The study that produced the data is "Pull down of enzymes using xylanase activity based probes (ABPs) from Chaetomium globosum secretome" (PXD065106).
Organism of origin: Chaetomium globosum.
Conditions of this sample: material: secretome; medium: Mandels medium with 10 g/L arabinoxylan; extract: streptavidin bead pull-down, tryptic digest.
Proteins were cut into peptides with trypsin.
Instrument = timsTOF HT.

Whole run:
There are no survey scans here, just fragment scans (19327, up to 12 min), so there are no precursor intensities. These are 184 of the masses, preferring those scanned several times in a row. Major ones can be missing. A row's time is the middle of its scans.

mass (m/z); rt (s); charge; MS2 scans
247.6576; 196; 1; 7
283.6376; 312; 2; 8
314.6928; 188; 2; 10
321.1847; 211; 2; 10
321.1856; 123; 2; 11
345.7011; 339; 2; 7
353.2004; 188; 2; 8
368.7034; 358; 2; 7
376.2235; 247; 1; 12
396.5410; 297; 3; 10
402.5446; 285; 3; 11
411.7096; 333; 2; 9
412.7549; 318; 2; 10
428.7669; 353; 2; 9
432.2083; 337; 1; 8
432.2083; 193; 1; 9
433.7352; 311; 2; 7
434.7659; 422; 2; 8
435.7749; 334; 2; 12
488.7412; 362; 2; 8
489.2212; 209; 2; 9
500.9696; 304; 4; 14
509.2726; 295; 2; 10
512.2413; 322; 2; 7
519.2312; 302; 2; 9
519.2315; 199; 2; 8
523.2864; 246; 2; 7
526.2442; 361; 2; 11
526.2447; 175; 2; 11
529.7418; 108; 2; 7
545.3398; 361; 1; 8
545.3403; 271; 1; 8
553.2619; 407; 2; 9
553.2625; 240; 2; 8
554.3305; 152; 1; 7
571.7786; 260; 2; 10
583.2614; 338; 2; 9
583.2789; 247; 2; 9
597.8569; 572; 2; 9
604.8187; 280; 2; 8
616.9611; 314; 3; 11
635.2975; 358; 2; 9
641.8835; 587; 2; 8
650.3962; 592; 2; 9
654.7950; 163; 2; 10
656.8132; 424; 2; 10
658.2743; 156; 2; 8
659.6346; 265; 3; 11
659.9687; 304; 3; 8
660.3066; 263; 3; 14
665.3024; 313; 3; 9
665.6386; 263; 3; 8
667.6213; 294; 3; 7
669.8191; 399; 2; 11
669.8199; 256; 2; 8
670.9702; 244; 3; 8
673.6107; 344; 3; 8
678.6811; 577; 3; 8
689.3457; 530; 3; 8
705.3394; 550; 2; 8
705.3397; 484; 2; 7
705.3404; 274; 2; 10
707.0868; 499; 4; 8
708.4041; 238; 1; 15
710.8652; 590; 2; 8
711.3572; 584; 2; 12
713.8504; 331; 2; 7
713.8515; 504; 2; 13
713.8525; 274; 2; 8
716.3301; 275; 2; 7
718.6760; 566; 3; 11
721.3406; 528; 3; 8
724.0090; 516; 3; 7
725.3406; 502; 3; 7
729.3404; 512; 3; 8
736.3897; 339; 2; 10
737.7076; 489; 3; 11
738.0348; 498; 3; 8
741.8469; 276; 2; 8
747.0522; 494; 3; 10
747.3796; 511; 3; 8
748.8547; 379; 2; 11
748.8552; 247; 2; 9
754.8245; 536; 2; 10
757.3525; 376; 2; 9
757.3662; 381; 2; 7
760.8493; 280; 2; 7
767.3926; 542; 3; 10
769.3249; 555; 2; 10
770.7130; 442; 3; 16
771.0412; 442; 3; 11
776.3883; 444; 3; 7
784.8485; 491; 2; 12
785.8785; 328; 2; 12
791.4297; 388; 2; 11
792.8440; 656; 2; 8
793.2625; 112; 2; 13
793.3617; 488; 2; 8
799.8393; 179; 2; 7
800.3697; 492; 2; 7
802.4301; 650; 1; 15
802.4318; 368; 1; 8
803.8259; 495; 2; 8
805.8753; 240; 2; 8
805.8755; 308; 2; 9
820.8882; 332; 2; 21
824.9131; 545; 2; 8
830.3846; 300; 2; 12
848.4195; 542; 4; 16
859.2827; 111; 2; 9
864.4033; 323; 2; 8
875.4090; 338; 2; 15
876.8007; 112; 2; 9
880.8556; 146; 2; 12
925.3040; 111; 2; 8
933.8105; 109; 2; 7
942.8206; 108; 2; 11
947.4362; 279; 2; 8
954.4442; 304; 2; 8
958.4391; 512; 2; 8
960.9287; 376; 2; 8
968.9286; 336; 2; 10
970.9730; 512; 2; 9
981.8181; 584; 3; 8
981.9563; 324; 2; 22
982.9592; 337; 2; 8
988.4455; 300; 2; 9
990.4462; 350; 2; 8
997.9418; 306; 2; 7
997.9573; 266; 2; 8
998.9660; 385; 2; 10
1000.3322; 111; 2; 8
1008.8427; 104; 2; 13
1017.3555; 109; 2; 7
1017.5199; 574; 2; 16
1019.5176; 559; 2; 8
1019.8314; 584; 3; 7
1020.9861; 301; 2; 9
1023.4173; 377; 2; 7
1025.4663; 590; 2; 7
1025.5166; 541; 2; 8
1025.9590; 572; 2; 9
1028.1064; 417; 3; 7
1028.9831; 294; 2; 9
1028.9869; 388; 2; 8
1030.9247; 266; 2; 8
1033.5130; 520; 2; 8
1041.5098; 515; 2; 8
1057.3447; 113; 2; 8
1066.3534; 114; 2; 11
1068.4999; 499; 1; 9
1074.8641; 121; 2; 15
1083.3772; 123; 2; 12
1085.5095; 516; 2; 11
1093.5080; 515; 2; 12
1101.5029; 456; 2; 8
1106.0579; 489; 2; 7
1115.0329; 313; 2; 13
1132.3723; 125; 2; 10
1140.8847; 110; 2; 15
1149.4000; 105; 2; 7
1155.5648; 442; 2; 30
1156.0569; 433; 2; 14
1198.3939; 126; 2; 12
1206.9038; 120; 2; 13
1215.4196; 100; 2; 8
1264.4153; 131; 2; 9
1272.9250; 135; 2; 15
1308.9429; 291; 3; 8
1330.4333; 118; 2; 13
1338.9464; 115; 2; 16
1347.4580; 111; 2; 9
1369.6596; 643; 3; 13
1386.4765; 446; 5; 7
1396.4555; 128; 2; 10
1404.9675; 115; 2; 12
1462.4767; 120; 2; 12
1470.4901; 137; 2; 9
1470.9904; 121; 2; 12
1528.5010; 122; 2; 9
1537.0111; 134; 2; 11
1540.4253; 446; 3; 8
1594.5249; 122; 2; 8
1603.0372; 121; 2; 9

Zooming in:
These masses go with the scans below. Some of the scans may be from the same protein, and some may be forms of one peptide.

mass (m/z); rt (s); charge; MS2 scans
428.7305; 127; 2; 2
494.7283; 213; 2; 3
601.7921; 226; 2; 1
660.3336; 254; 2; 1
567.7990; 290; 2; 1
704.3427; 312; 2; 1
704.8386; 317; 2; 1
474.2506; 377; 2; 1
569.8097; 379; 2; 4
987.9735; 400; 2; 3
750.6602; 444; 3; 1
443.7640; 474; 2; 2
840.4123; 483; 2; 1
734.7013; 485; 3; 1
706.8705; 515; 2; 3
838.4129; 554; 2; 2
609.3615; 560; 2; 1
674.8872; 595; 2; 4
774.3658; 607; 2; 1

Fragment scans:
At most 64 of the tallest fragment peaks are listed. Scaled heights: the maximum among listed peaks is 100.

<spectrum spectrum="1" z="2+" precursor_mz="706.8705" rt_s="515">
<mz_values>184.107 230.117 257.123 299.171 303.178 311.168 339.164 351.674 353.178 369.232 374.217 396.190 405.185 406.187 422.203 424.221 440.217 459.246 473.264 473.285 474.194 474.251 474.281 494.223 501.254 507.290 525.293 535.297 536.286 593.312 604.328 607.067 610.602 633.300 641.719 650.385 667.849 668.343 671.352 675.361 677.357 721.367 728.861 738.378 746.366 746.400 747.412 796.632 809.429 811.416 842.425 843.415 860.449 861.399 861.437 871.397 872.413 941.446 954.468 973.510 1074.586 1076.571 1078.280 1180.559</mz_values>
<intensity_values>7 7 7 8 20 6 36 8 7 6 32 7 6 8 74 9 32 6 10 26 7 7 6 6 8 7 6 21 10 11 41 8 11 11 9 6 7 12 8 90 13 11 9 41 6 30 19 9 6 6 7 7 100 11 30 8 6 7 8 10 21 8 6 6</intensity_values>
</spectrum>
Marked peaks: 303.178 y3 +AGR; 374.217 y4 +A; 473.285 y5 +V; 604.328 y6 +M; 675.361 y7 +A; 746.400 y8 +A; 860.449 y9 +N; 973.510 y10 +L; 1074.586 y11 +T; 339.164 b3 +(-17.03)-QVQ; 440.217 b4 +T; 738.378 b7 +LNA; 809.429 b8 +A; 843.415 y9-NH3; 593.312 y12-NH3++; 422.203 b4-H2O; 535.297 b5-H2O; 311.168 a3; 257.123 int(NAA); 299.171 int(LNA)
Best match: (-17.03)-QVQTLNAAMVAAGR (99%)

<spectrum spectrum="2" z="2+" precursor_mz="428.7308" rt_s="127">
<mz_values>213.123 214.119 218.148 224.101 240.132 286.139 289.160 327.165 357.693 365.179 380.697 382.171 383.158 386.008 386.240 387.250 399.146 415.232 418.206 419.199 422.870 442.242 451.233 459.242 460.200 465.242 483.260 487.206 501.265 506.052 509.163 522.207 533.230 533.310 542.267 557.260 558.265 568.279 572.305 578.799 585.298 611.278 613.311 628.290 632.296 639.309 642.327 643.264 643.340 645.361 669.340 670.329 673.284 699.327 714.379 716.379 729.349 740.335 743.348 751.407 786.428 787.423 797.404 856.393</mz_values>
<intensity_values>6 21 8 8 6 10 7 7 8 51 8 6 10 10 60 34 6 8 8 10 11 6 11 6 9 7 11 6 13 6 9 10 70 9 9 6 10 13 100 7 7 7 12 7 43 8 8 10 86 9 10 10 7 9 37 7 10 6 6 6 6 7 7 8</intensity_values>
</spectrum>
Marked peaks: 218.148 y2 +AK; 386.240 y4 +PA; 501.265 y5 +D; 572.305 y6 +A; 643.340 y7 +A; 714.379 y8 +A; 357.693 y8++; 214.119 b3 +AAA; 568.279 b7; 639.309 b8 +A; 483.260 y5-H2O; 240.132 int(PAA)
Best match: AAAAADPAAK (99%)

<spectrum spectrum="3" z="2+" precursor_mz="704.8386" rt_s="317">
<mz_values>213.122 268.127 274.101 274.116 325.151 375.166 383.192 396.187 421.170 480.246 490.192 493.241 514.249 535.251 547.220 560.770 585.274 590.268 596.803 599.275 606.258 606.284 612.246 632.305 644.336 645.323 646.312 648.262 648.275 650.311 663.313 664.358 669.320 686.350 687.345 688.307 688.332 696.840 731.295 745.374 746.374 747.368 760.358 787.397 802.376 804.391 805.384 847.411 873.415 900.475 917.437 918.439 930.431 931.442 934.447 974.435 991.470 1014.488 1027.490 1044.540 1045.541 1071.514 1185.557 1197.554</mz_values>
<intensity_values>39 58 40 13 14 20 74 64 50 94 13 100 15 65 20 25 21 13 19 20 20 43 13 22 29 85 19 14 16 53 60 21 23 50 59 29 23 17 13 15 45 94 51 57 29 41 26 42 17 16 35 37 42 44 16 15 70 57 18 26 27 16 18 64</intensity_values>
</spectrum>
Marked peaks: 686.350 y6; 787.397 y7 +T; 900.475 y8 +I; 1044.540 y10 +GS; 421.170 b4; 669.320 y6-NH3; 1027.490 y10-NH3; 514.249 y10-NH3++; 490.192 b5-H2O; 930.431 b9-H2O; 931.442 b9-H2O iso1; 1045.541 y10 iso1
Best match: SEFGSITPENAQK isolated at M+1 (80%)

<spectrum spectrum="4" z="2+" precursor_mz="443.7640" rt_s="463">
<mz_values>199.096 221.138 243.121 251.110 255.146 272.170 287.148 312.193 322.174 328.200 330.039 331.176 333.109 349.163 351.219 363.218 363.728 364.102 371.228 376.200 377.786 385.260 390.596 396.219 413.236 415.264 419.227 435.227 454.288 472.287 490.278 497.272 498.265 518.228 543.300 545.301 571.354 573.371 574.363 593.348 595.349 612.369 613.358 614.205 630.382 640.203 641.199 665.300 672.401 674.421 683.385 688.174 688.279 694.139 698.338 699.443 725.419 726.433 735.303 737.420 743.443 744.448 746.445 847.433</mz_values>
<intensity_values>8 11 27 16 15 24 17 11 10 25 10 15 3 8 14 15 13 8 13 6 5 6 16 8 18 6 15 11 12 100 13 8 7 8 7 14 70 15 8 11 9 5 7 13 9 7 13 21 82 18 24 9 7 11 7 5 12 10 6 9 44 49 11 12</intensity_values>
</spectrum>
Marked peaks: none
Best match: unknown

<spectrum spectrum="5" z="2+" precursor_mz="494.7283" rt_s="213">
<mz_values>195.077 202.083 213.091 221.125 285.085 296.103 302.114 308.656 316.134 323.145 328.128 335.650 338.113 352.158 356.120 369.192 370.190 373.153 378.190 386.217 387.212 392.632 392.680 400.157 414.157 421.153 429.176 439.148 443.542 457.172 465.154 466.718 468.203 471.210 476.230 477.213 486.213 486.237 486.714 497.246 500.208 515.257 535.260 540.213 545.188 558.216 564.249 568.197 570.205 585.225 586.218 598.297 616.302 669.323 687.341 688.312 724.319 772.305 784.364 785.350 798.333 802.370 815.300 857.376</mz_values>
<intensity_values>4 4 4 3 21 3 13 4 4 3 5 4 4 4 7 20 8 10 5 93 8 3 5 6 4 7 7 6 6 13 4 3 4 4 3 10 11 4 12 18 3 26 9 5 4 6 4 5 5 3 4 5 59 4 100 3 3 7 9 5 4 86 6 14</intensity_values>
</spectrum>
Marked peaks: 386.217 y3 +PNR; 515.257 y4 +E; 616.302 y5 +T; 308.656 y5++; 687.341 y6 +A; 802.370 y7 +D; 302.114 b2 +WD; 373.153 b3 +A; 369.192 y3-NH3; 497.246 y4-H2O; 598.297 y5-H2O; 784.364 y7-H2O; 785.350 y7-NH3; 392.680 y7-H2O++; 585.225 b5-H2O; 486.213 p-NH3++; 486.714 p-NH3++ iso1
Best match: WDATEPNR (99%)

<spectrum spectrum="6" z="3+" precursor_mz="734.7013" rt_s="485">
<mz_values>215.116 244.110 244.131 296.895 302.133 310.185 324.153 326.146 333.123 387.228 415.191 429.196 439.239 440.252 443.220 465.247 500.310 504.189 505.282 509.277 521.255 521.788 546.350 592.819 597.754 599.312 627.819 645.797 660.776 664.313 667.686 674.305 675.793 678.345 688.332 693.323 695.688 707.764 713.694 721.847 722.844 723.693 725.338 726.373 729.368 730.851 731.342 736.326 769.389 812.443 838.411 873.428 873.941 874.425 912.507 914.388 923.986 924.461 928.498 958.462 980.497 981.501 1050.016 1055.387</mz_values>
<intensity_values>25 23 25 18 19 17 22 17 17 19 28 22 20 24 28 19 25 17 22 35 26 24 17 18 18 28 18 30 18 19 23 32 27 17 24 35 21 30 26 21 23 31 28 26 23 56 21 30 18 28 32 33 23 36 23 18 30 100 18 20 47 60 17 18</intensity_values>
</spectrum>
Marked peaks: 521.255 y5; 415.191 y8++ +HGN; 645.797 y13++; 674.305 y14++ +G; 730.851 y15++ +L; 873.428 y18++ +ATL; 980.497 y20++ +IT; 912.507 b10; 721.847 y15-H2O++; 215.116 a3
Best match: NGAITATLLGSVSSTHGNSMGAR (50%)

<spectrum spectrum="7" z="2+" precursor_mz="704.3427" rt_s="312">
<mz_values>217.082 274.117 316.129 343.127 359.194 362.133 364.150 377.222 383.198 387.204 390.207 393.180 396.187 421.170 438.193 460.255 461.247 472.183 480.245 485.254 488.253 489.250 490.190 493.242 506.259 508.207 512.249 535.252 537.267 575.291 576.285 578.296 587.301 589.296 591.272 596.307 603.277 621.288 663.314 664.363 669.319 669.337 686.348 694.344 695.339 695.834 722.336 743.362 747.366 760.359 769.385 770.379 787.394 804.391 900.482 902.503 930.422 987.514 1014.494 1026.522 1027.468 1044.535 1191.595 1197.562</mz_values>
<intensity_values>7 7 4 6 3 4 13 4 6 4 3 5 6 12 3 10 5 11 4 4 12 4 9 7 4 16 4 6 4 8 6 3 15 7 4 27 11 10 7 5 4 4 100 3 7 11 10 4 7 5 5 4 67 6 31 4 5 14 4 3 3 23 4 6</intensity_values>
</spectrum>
Marked peaks: 460.255 y4; 589.296 y5 +E; 686.348 y6 +P; 787.394 y7 +T; 900.482 y8 +I; 987.514 y9 +S; 1044.535 y10 +G; 1191.595 y11 +F; 596.307 y11++; 217.082 b2 +SE; 364.150 b3 +F; 421.170 b4 +G; 508.207 b5 +S; 621.288 b6 +I; 722.336 b7 +T; 669.319 y6-NH3; 769.385 y7-H2O; 770.379 y7-NH3; 485.254 y9-H2O++; 1026.522 y10-H2O; 587.301 y11-H2O++; 490.190 b5-H2O; 603.277 b6-H2O; 930.422 b9-H2O; 393.180 a4; 694.344 a7; 695.339 p-H2O++; 695.834 p-NH3++; 359.194 int(GSIT)
Best match: SEFGSITPENAQK (99%)

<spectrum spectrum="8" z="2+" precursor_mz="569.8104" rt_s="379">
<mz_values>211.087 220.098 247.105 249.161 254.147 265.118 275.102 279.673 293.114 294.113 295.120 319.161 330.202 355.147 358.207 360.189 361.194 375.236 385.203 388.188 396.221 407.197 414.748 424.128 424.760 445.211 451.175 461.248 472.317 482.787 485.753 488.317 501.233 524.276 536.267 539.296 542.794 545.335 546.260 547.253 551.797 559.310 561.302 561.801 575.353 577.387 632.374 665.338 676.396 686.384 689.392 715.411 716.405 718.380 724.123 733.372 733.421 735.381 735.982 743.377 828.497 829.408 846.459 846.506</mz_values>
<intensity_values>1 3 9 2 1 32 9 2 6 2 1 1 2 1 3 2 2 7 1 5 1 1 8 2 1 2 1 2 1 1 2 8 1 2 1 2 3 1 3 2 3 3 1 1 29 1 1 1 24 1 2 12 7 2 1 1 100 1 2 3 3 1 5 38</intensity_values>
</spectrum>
Marked peaks: 375.236 y3 +TVR; 488.317 y4 +L; 575.353 y5 +S; 676.396 y6 +T; 733.421 y7 +G; 846.506 y8 +I; 293.114 b2 +EY; 358.207 y3-NH3; 715.411 y7-H2O; 828.497 y8-H2O; 414.748 y8-H2O++; 275.102 b2-H2O; 388.188 b3-H2O; 445.211 b4-H2O; 546.260 b5-H2O; 265.118 a2; 561.302 p-NH3++; 561.801 p-NH3++ iso1
Best match: EYIGTSLTVR (99%)

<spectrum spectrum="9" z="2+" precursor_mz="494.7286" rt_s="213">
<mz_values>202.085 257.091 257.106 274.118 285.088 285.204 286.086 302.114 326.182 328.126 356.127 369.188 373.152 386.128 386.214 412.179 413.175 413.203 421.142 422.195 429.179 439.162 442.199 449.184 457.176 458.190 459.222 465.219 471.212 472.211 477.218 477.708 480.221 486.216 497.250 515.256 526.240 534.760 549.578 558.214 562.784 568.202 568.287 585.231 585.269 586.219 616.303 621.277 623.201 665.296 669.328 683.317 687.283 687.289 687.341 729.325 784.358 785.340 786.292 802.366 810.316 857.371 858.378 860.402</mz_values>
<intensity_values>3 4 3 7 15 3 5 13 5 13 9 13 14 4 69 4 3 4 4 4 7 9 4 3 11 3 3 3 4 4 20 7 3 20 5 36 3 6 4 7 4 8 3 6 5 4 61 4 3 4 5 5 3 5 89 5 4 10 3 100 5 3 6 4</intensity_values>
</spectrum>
The same precursor as scan 5 and at about the same time. Shared peaks include that scan's b2, b3, y3, y4, y5, y6 and y7.
Marked peaks: 386.214 y3 +PNR; 515.256 y4 +E; 616.303 y5 +T; 687.341 y6 +A; 802.366 y7 +D; 302.114 b2 +WD; 373.152 b3 +A; 369.188 y3-NH3; 497.250 y4-H2O; 669.328 y6-H2O; 784.358 y7-H2O; 785.340 y7-NH3; 585.231 b5-H2O; 274.118 a2; 486.216 p-NH3++
Best match: WDATEPNR (99%)

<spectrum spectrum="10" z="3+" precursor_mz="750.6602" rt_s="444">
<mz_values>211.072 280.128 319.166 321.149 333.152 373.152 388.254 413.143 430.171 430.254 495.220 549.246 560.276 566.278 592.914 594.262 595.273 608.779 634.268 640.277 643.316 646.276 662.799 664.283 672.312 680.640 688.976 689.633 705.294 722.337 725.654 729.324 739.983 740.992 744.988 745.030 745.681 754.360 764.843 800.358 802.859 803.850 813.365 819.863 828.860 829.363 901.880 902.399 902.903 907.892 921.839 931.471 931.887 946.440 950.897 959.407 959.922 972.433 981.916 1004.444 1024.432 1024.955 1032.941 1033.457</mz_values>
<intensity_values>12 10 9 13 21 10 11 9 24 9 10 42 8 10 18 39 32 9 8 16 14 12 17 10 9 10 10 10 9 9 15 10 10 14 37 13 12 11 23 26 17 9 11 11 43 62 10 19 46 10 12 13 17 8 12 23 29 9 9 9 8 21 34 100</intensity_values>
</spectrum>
Marked peaks: 319.166 y3 +N(+0.98)GK; 946.440 y8; 729.324 y12++; 764.843 y13++ +A; 800.358 y14++ +A; 828.860 y15++ +G; 959.407 y17++ +NF; 1032.941 y18++ +F; 688.976 y18+++; 333.152 b3 +GQF; 594.262 b5 +NF; 722.337 b7 +GA; 902.399 b16++; 819.863 y15-H2O++; 950.897 y17-NH3++; 1024.432 y18-NH3++; 430.171 b4-NH3; 634.268 b6-NH3; 705.294 b7-NH3; 829.363 b15-H2O++; 566.278 a5; 744.988 p-NH3+++
Best match: GQFNFGAADQHMNWAQQN(+0.98)GK (65%)

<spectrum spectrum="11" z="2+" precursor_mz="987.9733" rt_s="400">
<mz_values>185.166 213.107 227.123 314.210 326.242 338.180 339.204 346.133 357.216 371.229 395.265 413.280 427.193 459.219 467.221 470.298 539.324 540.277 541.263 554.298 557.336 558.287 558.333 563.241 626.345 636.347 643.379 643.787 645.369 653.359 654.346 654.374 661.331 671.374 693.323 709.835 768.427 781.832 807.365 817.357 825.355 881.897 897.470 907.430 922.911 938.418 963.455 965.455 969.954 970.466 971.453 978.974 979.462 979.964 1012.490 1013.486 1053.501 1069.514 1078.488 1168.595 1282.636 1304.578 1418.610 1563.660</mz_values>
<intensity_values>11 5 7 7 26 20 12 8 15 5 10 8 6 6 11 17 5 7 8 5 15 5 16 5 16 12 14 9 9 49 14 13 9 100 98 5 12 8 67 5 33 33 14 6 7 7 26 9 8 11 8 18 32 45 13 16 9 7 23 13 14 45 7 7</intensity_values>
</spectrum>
Marked peaks: 338.180 y2 +YR; 467.221 y3 +E; 693.323 y5 +PE; 807.365 y6 +N; 963.455 y8 +GV; 1078.488 y9 +D; 1304.578 y11 +PE; 1418.610 y12 +N; 781.832 y14++ +GS; 825.355 y15++ +S; 881.897 y16++ +I; 326.242 b3 +VLI; 413.280 b4 +S; 470.298 b5 +G; 557.336 b6 +S; 671.374 b7 +N; 768.427 b8 +P; 897.470 b9 +E; 1012.490 b10 +D; 1069.514 b11 +G; 1168.595 b12 +V; 1282.636 b13 +N; 643.787 y11-H2O++; 395.265 b4-H2O; 539.324 b6-H2O; 653.359 b7-H2O; 654.346 b7-NH3; 185.166 a2; 643.379 a7; 978.974 p-H2O++; 979.462 p-NH3++; 314.210 int(LIS); 371.229 int(LISG); 979.964 p-NH3++ iso1; 1013.486 b10 iso1
Best match: VLISGSNPEDGVNPEEYR (99%)

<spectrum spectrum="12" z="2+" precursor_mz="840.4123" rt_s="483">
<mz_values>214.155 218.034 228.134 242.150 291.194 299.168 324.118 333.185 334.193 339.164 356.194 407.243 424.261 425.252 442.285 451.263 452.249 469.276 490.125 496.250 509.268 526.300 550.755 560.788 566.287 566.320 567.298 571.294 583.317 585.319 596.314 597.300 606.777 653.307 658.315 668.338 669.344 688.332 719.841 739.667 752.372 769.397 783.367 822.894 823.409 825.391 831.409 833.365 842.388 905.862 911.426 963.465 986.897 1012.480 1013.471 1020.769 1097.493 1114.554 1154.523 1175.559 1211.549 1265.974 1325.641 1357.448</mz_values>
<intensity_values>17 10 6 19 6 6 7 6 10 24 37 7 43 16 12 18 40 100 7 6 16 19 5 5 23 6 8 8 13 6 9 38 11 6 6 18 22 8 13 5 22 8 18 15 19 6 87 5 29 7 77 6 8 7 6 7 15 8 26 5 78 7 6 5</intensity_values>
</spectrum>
Marked peaks: 333.185 y3 +GTR; 496.250 y4 +Y; 597.300 y5 +T; 668.338 y6 +A; 783.367 y7 +D; 911.426 y9 +AG; 1097.493 y10 +W; 1154.523 y11 +G; 1211.549 y12 +G; 719.841 y14++ +NI; 242.150 b2 +QL; 356.194 b3 +N; 469.276 b4 +I; 526.300 b5 +G; 583.317 b6 +G; 769.397 b7 +W; 1012.480 b10 +AGD; 339.164 b3-NH3; 451.263 b4-H2O; 452.249 b4-NH3; 509.268 b5-NH3; 566.287 b6-NH3; 752.372 b7-NH3; 823.409 b8-NH3; 214.155 a2; 831.409 p-H2O++; 228.134 int(LN)
Best match: QLNIGGWAGDATYGTR (99%)

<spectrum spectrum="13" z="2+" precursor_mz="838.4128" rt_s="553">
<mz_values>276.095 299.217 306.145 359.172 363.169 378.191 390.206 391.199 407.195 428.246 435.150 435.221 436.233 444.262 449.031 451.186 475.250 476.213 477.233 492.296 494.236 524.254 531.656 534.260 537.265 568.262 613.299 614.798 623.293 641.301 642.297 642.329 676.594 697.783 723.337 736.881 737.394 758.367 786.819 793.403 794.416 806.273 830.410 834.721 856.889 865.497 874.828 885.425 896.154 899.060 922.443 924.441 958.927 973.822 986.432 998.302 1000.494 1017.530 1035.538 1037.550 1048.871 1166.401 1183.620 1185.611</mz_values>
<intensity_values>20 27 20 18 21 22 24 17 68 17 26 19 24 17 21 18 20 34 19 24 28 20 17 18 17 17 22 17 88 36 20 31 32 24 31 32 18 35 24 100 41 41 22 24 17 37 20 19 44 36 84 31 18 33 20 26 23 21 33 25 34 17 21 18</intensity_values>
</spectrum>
Marked peaks: 378.191 y4; 435.221 y5 +G; 623.293 y7 +TS; 793.403 y9 +GI; 922.443 y10 +E; 1035.538 y11 +L; 306.145 b3 +AAY; 407.195 b4 +T; 641.301 b6 +SF; 1017.530 y11-H2O; 758.367 y15-H2O++; 476.213 b5-H2O; 613.299 a6; 477.233 int(SFLE)
Best match: AAYTSFLEGITSGGSSK (99%)

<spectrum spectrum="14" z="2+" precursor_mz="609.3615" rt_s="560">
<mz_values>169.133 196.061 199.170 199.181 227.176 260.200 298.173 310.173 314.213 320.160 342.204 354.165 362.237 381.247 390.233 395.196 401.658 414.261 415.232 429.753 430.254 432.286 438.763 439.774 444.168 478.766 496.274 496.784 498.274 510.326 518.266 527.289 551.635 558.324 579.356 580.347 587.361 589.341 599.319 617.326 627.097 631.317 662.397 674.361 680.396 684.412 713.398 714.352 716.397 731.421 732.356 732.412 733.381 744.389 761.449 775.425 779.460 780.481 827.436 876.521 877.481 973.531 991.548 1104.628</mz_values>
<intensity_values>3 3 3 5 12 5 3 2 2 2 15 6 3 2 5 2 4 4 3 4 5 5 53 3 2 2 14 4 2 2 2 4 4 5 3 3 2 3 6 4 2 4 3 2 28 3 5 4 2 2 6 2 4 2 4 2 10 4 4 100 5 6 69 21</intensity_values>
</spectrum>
Marked peaks: 260.200 y2 +IK; 432.286 y4 +AT; 579.356 y5 +F; 680.396 y6 +T; 779.460 y7 +V; 390.233 y7++; 876.521 y8 +P; 438.763 y8++; 991.548 y9 +D; 496.274 y9++; 1104.628 y10 +L; 227.176 b2 +IL; 342.204 b3 +D; 662.397 y6-H2O; 761.449 y7-H2O; 429.753 y8-H2O++; 430.254 y8-NH3++; 973.531 y9-H2O; 199.181 a2; 314.213 a3; 320.160 int(TFA)
Best match: ILDPVTFATIK (99%)

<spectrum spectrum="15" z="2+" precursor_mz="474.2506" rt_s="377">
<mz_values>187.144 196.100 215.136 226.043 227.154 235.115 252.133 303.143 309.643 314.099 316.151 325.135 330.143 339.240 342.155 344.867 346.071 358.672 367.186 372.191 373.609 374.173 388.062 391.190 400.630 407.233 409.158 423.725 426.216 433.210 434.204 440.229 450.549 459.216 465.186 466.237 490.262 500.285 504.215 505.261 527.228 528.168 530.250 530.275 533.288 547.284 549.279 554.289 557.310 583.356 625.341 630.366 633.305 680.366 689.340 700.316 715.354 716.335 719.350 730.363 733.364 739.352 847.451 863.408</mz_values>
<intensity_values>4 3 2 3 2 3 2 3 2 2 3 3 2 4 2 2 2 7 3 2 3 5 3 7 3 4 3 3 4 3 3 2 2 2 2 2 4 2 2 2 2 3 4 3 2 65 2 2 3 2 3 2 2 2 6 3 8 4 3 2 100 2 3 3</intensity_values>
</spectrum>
Marked peaks: 391.190 y3 +TDR; 490.262 y4 +V; 547.284 y5 +G; 733.364 y6 +W; 367.186 y6++; 423.725 y7++ +I; 215.136 b2 +TI; 557.310 b5 +WGV; 715.354 y6-H2O; 716.335 y6-NH3; 358.672 y6-NH3++; 440.229 b4-H2O; 187.144 a2; 316.151 int(VTD)
Best match: TIWGVTDR (99%)

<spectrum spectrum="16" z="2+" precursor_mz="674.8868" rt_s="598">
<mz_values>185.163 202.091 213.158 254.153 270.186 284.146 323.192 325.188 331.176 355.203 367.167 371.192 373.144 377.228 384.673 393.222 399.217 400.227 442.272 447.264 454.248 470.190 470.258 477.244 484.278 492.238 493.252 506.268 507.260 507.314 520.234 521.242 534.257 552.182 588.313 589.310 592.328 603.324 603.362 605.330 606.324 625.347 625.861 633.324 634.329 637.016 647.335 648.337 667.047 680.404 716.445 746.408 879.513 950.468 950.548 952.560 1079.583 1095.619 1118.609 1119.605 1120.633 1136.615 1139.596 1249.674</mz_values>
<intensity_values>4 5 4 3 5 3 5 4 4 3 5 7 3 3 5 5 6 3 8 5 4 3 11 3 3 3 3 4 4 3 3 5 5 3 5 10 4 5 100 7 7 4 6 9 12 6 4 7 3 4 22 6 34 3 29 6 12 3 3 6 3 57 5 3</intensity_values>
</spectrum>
Marked peaks: 393.222 y3 +AFR; 603.362 y5 +PI; 716.445 y6 +I; 879.513 y7 +Y; 950.548 y8 +A; 1079.583 y9 +E; 1136.615 y10 +G; 1249.674 y11 +I; 625.347 y11++; 213.158 b2 +VI; 270.186 b3 +G; 399.217 b4 +E; 470.258 b5 +A; 633.324 b6 +Y; 746.408 b7 +I; 1118.609 y10-H2O; 1119.605 y10-NH3; 185.163 a2; 605.330 a6; 371.192 int(IGEA)
Best match: VIGEAYIPIAFR (99%)

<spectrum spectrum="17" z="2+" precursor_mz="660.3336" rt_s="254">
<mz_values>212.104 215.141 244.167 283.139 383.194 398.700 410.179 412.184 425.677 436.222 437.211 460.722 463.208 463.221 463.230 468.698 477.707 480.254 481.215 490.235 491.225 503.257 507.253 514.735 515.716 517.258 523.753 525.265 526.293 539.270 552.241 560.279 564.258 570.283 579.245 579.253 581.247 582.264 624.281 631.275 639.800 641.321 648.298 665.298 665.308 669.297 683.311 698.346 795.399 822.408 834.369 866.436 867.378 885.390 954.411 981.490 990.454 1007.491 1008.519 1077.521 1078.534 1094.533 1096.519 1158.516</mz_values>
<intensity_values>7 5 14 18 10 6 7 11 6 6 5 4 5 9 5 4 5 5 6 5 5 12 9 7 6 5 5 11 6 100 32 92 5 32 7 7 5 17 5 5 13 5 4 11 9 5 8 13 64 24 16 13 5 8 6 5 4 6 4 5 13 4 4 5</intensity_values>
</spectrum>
Marked peaks: 244.167 y2 +PK; 570.283 y5 +PND; 641.321 y6 +A; 698.346 y7 +G; 795.399 y8 +P; 866.436 y9 +A; 1077.521 y11 +PN; 539.270 y11++; 525.265 b5; 436.222 b4-H2O; 507.253 b5-H2O; 215.141 a2; 283.139 int(PNA); 437.211 int(PNAPG); 552.241 int(PGAPND)
Best match: ELPNAPGAPNDPK (99%)

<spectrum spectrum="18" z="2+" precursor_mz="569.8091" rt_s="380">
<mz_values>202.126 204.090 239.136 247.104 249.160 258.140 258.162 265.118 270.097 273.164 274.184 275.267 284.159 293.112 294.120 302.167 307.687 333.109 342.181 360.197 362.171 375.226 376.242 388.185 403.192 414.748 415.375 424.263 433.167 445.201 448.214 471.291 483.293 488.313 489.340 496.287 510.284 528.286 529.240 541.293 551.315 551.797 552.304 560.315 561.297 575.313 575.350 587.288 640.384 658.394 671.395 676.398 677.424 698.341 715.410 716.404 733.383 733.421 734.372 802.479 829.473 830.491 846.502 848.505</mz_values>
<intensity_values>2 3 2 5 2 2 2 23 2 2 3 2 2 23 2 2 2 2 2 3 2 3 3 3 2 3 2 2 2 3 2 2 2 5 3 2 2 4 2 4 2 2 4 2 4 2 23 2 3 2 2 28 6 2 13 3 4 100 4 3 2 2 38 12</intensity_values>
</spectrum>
Same precursor as scan 8 and at about the same time. Shared peaks include scan 8's b2, y4, y5, y6, y7 and y8.
Marked peaks: 274.184 y2 +VR; 488.313 y4 +LT; 575.350 y5 +S; 676.398 y6 +T; 733.421 y7 +G; 846.502 y8 +I; 293.112 b2 +EY; 471.291 y4-NH3; 658.394 y6-H2O; 715.410 y7-H2O; 829.473 y8-NH3; 414.748 y8-H2O++; 496.287 y9-H2O++; 388.185 b3-H2O; 445.201 b4-H2O; 265.118 a2; 561.297 p-NH3++
Best match: EYIGTSLTVR (99%)

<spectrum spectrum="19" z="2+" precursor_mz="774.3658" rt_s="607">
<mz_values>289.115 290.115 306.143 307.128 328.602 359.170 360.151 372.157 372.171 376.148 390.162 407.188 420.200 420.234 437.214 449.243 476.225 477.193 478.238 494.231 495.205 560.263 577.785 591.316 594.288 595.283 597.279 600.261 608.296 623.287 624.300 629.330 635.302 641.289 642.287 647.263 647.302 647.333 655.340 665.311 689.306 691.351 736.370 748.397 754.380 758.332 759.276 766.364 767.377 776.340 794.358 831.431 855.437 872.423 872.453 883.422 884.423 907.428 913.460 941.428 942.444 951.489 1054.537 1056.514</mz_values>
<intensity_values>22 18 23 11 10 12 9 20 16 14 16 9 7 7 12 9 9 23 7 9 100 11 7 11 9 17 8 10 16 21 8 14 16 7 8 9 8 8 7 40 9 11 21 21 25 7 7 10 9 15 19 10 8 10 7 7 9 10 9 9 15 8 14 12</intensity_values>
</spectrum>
Compared with scan 13, this peptide measures about 128.09 Da lighter. Shared peaks include that scan's b3, b4 and b6. Moved by the same mass: that scan's y5 to 307.128 (y4 here), y7 to 495.205 (y6 here), y9 to 665.311 (y8 here), y10 to 794.358 (y9 here), y11 to 907.428 (y10 here).
Marked peaks: 307.128 y4; 495.205 y6 +TS; 608.296 y7 +I; 665.311 y8 +G; 794.358 y9 +E; 907.428 y10 +L; 306.143 b3 +AAY; 407.188 b4 +T; 494.231 b5 +S; 641.289 b6 +F; 754.380 b7 +L; 883.422 b8 +E; 289.115 y4-H2O; 376.148 y5-H2O; 477.193 y6-H2O; 647.302 y8-H2O; 776.340 y9-H2O; 623.287 b6-H2O; 736.370 b7-H2O; 449.243 int(TSFL)
Best match: AAYTSFLEGITSGGSS (99%)

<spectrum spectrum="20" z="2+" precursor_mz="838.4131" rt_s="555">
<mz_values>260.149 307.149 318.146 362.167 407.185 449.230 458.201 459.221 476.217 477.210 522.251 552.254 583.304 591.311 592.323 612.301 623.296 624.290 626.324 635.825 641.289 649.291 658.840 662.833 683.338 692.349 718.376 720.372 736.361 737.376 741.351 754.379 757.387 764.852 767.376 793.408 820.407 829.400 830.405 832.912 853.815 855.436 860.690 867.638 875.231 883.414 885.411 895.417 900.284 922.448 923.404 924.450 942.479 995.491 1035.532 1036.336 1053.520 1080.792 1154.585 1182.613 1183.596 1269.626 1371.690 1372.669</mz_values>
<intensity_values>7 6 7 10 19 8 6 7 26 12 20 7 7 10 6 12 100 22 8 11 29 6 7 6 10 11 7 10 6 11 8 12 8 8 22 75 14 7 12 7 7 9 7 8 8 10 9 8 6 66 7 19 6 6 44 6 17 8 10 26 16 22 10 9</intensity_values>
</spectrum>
Same precursor as scan 13 and at about the same time. Recurring here: that scan's b4, b6, y7, y9, y10 and y11.
Marked peaks: 522.251 y6; 623.296 y7 +T; 793.408 y9 +GI; 922.448 y10 +E; 1035.532 y11 +L; 1182.613 y12 +F; 1269.626 y13 +S; 767.376 y15++ +YT; 407.185 b4; 641.289 b6 +SF; 754.379 b7 +L; 883.414 b8 +E; 1053.520 b10 +GI; 1154.585 b11 +T; 718.376 y8-H2O; 626.324 y13-H2O++; 476.217 b5-H2O; 736.361 b7-H2O; 829.400 p-H2O++
Best match: AAYTSFLEGITSGGSSK (99%)

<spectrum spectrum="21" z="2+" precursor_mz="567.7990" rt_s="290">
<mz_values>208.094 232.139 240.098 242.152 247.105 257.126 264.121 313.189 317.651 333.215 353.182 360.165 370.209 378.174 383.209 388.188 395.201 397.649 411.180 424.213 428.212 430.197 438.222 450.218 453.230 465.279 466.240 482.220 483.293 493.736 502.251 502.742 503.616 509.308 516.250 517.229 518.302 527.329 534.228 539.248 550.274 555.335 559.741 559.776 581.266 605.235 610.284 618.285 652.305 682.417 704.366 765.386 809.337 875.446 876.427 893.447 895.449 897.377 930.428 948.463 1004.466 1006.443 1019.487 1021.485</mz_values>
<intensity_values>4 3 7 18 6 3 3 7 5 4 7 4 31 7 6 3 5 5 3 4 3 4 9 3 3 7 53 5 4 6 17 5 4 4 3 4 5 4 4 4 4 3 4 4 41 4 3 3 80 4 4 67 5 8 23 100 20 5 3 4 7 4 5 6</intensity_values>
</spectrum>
Marked peaks: 232.139 y2 +GR; 395.201 y3 +Y; 466.240 y4 +A; 581.266 y5 +D; 652.305 y6 +A; 765.386 y7 +L; 893.447 y8 +Q; 242.152 b2 +LQ; 370.209 b3 +Q; 483.293 b4 +L; 378.174 y3-NH3; 317.651 y6-H2O++; 875.446 y8-H2O; 876.427 y8-NH3; 438.222 y8-H2O++; 1004.466 y9-NH3; 502.251 y9-H2O++; 502.742 y9-NH3++; 353.182 b3-NH3; 465.279 b4-H2O; 257.126 int(QQ); 313.189 int(QLA); 428.212 int(QLAD)
Best match: LQQLADAYGR (99%)

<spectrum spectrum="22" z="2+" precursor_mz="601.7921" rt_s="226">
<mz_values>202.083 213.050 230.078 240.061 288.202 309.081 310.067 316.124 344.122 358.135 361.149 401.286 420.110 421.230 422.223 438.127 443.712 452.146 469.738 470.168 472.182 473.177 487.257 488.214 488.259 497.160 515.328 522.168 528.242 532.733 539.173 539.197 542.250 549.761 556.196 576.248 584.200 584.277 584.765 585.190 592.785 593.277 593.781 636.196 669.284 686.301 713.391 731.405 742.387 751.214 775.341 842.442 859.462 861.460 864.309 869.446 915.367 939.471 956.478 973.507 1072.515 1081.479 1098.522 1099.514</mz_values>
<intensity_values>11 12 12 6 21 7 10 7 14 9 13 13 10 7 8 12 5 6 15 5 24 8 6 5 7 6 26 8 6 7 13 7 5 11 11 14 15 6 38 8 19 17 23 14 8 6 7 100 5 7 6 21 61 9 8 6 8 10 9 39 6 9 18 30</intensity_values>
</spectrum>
Marked peaks: 288.202 y2 +IR; 401.286 y3 +I; 515.328 y4 +N; 731.405 y6 +ES; 859.462 y7 +Q; 973.507 y8 +N; 487.257 y8++; 230.078 b2 +ND; 344.122 b3 +N; 472.182 b4 +Q; 915.367 b8; 713.391 y6-H2O; 842.442 y7-NH3; 421.230 y7-H2O++; 956.478 y8-NH3; 213.050 b2-NH3; 584.200 b5-NH3; 202.083 a2; 316.124 a3; 592.785 p-H2O++; 593.277 p-NH3++; 358.135 int(DNQ); 593.781 p-NH3++ iso1
Best match: NDNQESNIIR (99%)

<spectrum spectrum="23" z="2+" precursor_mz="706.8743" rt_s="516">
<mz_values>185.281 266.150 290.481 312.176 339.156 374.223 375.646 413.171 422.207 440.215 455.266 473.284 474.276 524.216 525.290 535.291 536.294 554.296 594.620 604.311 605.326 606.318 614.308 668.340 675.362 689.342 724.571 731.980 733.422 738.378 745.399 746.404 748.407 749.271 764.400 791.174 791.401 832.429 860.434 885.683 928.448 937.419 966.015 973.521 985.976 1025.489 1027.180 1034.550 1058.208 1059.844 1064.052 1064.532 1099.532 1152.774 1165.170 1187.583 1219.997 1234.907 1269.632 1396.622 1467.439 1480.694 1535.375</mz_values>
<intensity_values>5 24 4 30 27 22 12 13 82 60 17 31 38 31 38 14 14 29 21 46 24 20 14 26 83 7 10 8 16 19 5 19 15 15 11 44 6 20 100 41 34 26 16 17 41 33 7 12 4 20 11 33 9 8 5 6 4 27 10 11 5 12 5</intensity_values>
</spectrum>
The same precursor as scan 1 and at about the same time. Shared peaks include scan 1's b4, b7, y5, y7, y8, y9 and y10.
Marked peaks: 473.284 y5; 604.311 y6 +M; 675.362 y7 +A; 746.404 y8 +A; 860.434 y9 +N; 973.521 y10 +L; 440.215 b4; 738.378 b7 +LNA; 422.207 b4-H2O; 535.291 b5-H2O; 791.401 b8-H2O
Best match: (-17.03)-QVQTLNAAMVAAGR (90%)

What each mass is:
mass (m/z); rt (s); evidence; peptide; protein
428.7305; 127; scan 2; AAAAADPAAK; Beta-xylanase (Q2GM35)
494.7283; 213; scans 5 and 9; WDATEPNR; Beta-xylanase (Q2GM35)
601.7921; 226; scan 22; NDNQESNIIR; Beta-xylanase (Q2GM35)
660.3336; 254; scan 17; ELPNAPGAPNDPK; WSC domain-containing protein (Q2HE16)
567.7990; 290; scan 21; LQQLADAYGR; Beta-xylanase (Q2GM35)
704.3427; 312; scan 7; SEFGSITPENAQK; Beta-xylanase (Q2GM35)
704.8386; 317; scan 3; SEFGSITPENAQK isolated at M+1 (uncertain); Beta-xylanase (Q2GM35), if the peptide is right
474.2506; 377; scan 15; TIWGVTDR; Beta-xylanase (Q2GM35)
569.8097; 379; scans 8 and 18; EYIGTSLTVR; Beta-xylanase (Q2GM35)
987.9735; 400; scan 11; VLISGSNPEDGVNPEEYR; WSC domain-containing protein (Q2HE16)
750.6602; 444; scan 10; GQFNFGAADQHMNWAQQN(+0.98)GK (uncertain); Beta-xylanase (Q2GM35), if the peptide is right
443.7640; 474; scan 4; not assigned; -
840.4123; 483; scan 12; QLNIGGWAGDATYGTR; WSC domain-containing protein (Q2HE16)
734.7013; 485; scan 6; NGAITATLLGSVSSTHGNSMGAR (uncertain); WSC domain-containing protein (Q2HE16), if the peptide is right
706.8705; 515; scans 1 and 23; (-17.03)-QVQTLNAAMVAAGR; Beta-xylanase (Q2GM35)
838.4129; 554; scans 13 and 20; AAYTSFLEGITSGGSSK; Beta-xylanase (Q2GM35)
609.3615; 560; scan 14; ILDPVTFATIK; WSC domain-containing protein (Q2HE16)
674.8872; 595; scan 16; VIGEAYIPIAFR; Beta-xylanase (Q2GM35)
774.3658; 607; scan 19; AAYTSFLEGITSGGSS; Beta-xylanase (Q2GM35)

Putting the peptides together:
- Scans 1, 2, 5, 7, 8, 9, 13, 15, 16, 18, 19, 20, 21, 22 and 23: 11 peptides of Beta-xylanase (CHGG_10969, Q2GM35). These scans cover residues 33-87, 177-198, 271-280, 295-302 and 327-343 of its 344 residues. Scans 3 and 10 may belong here too.
- Scans 11, 12, 14 and 17: 4 peptides of WSC domain-containing protein (CHGG_01538, Q2HE16). These scans cover residues 576-591, 696-719 and 856-873 of its 1005 residues. Scan 6 may belong here too.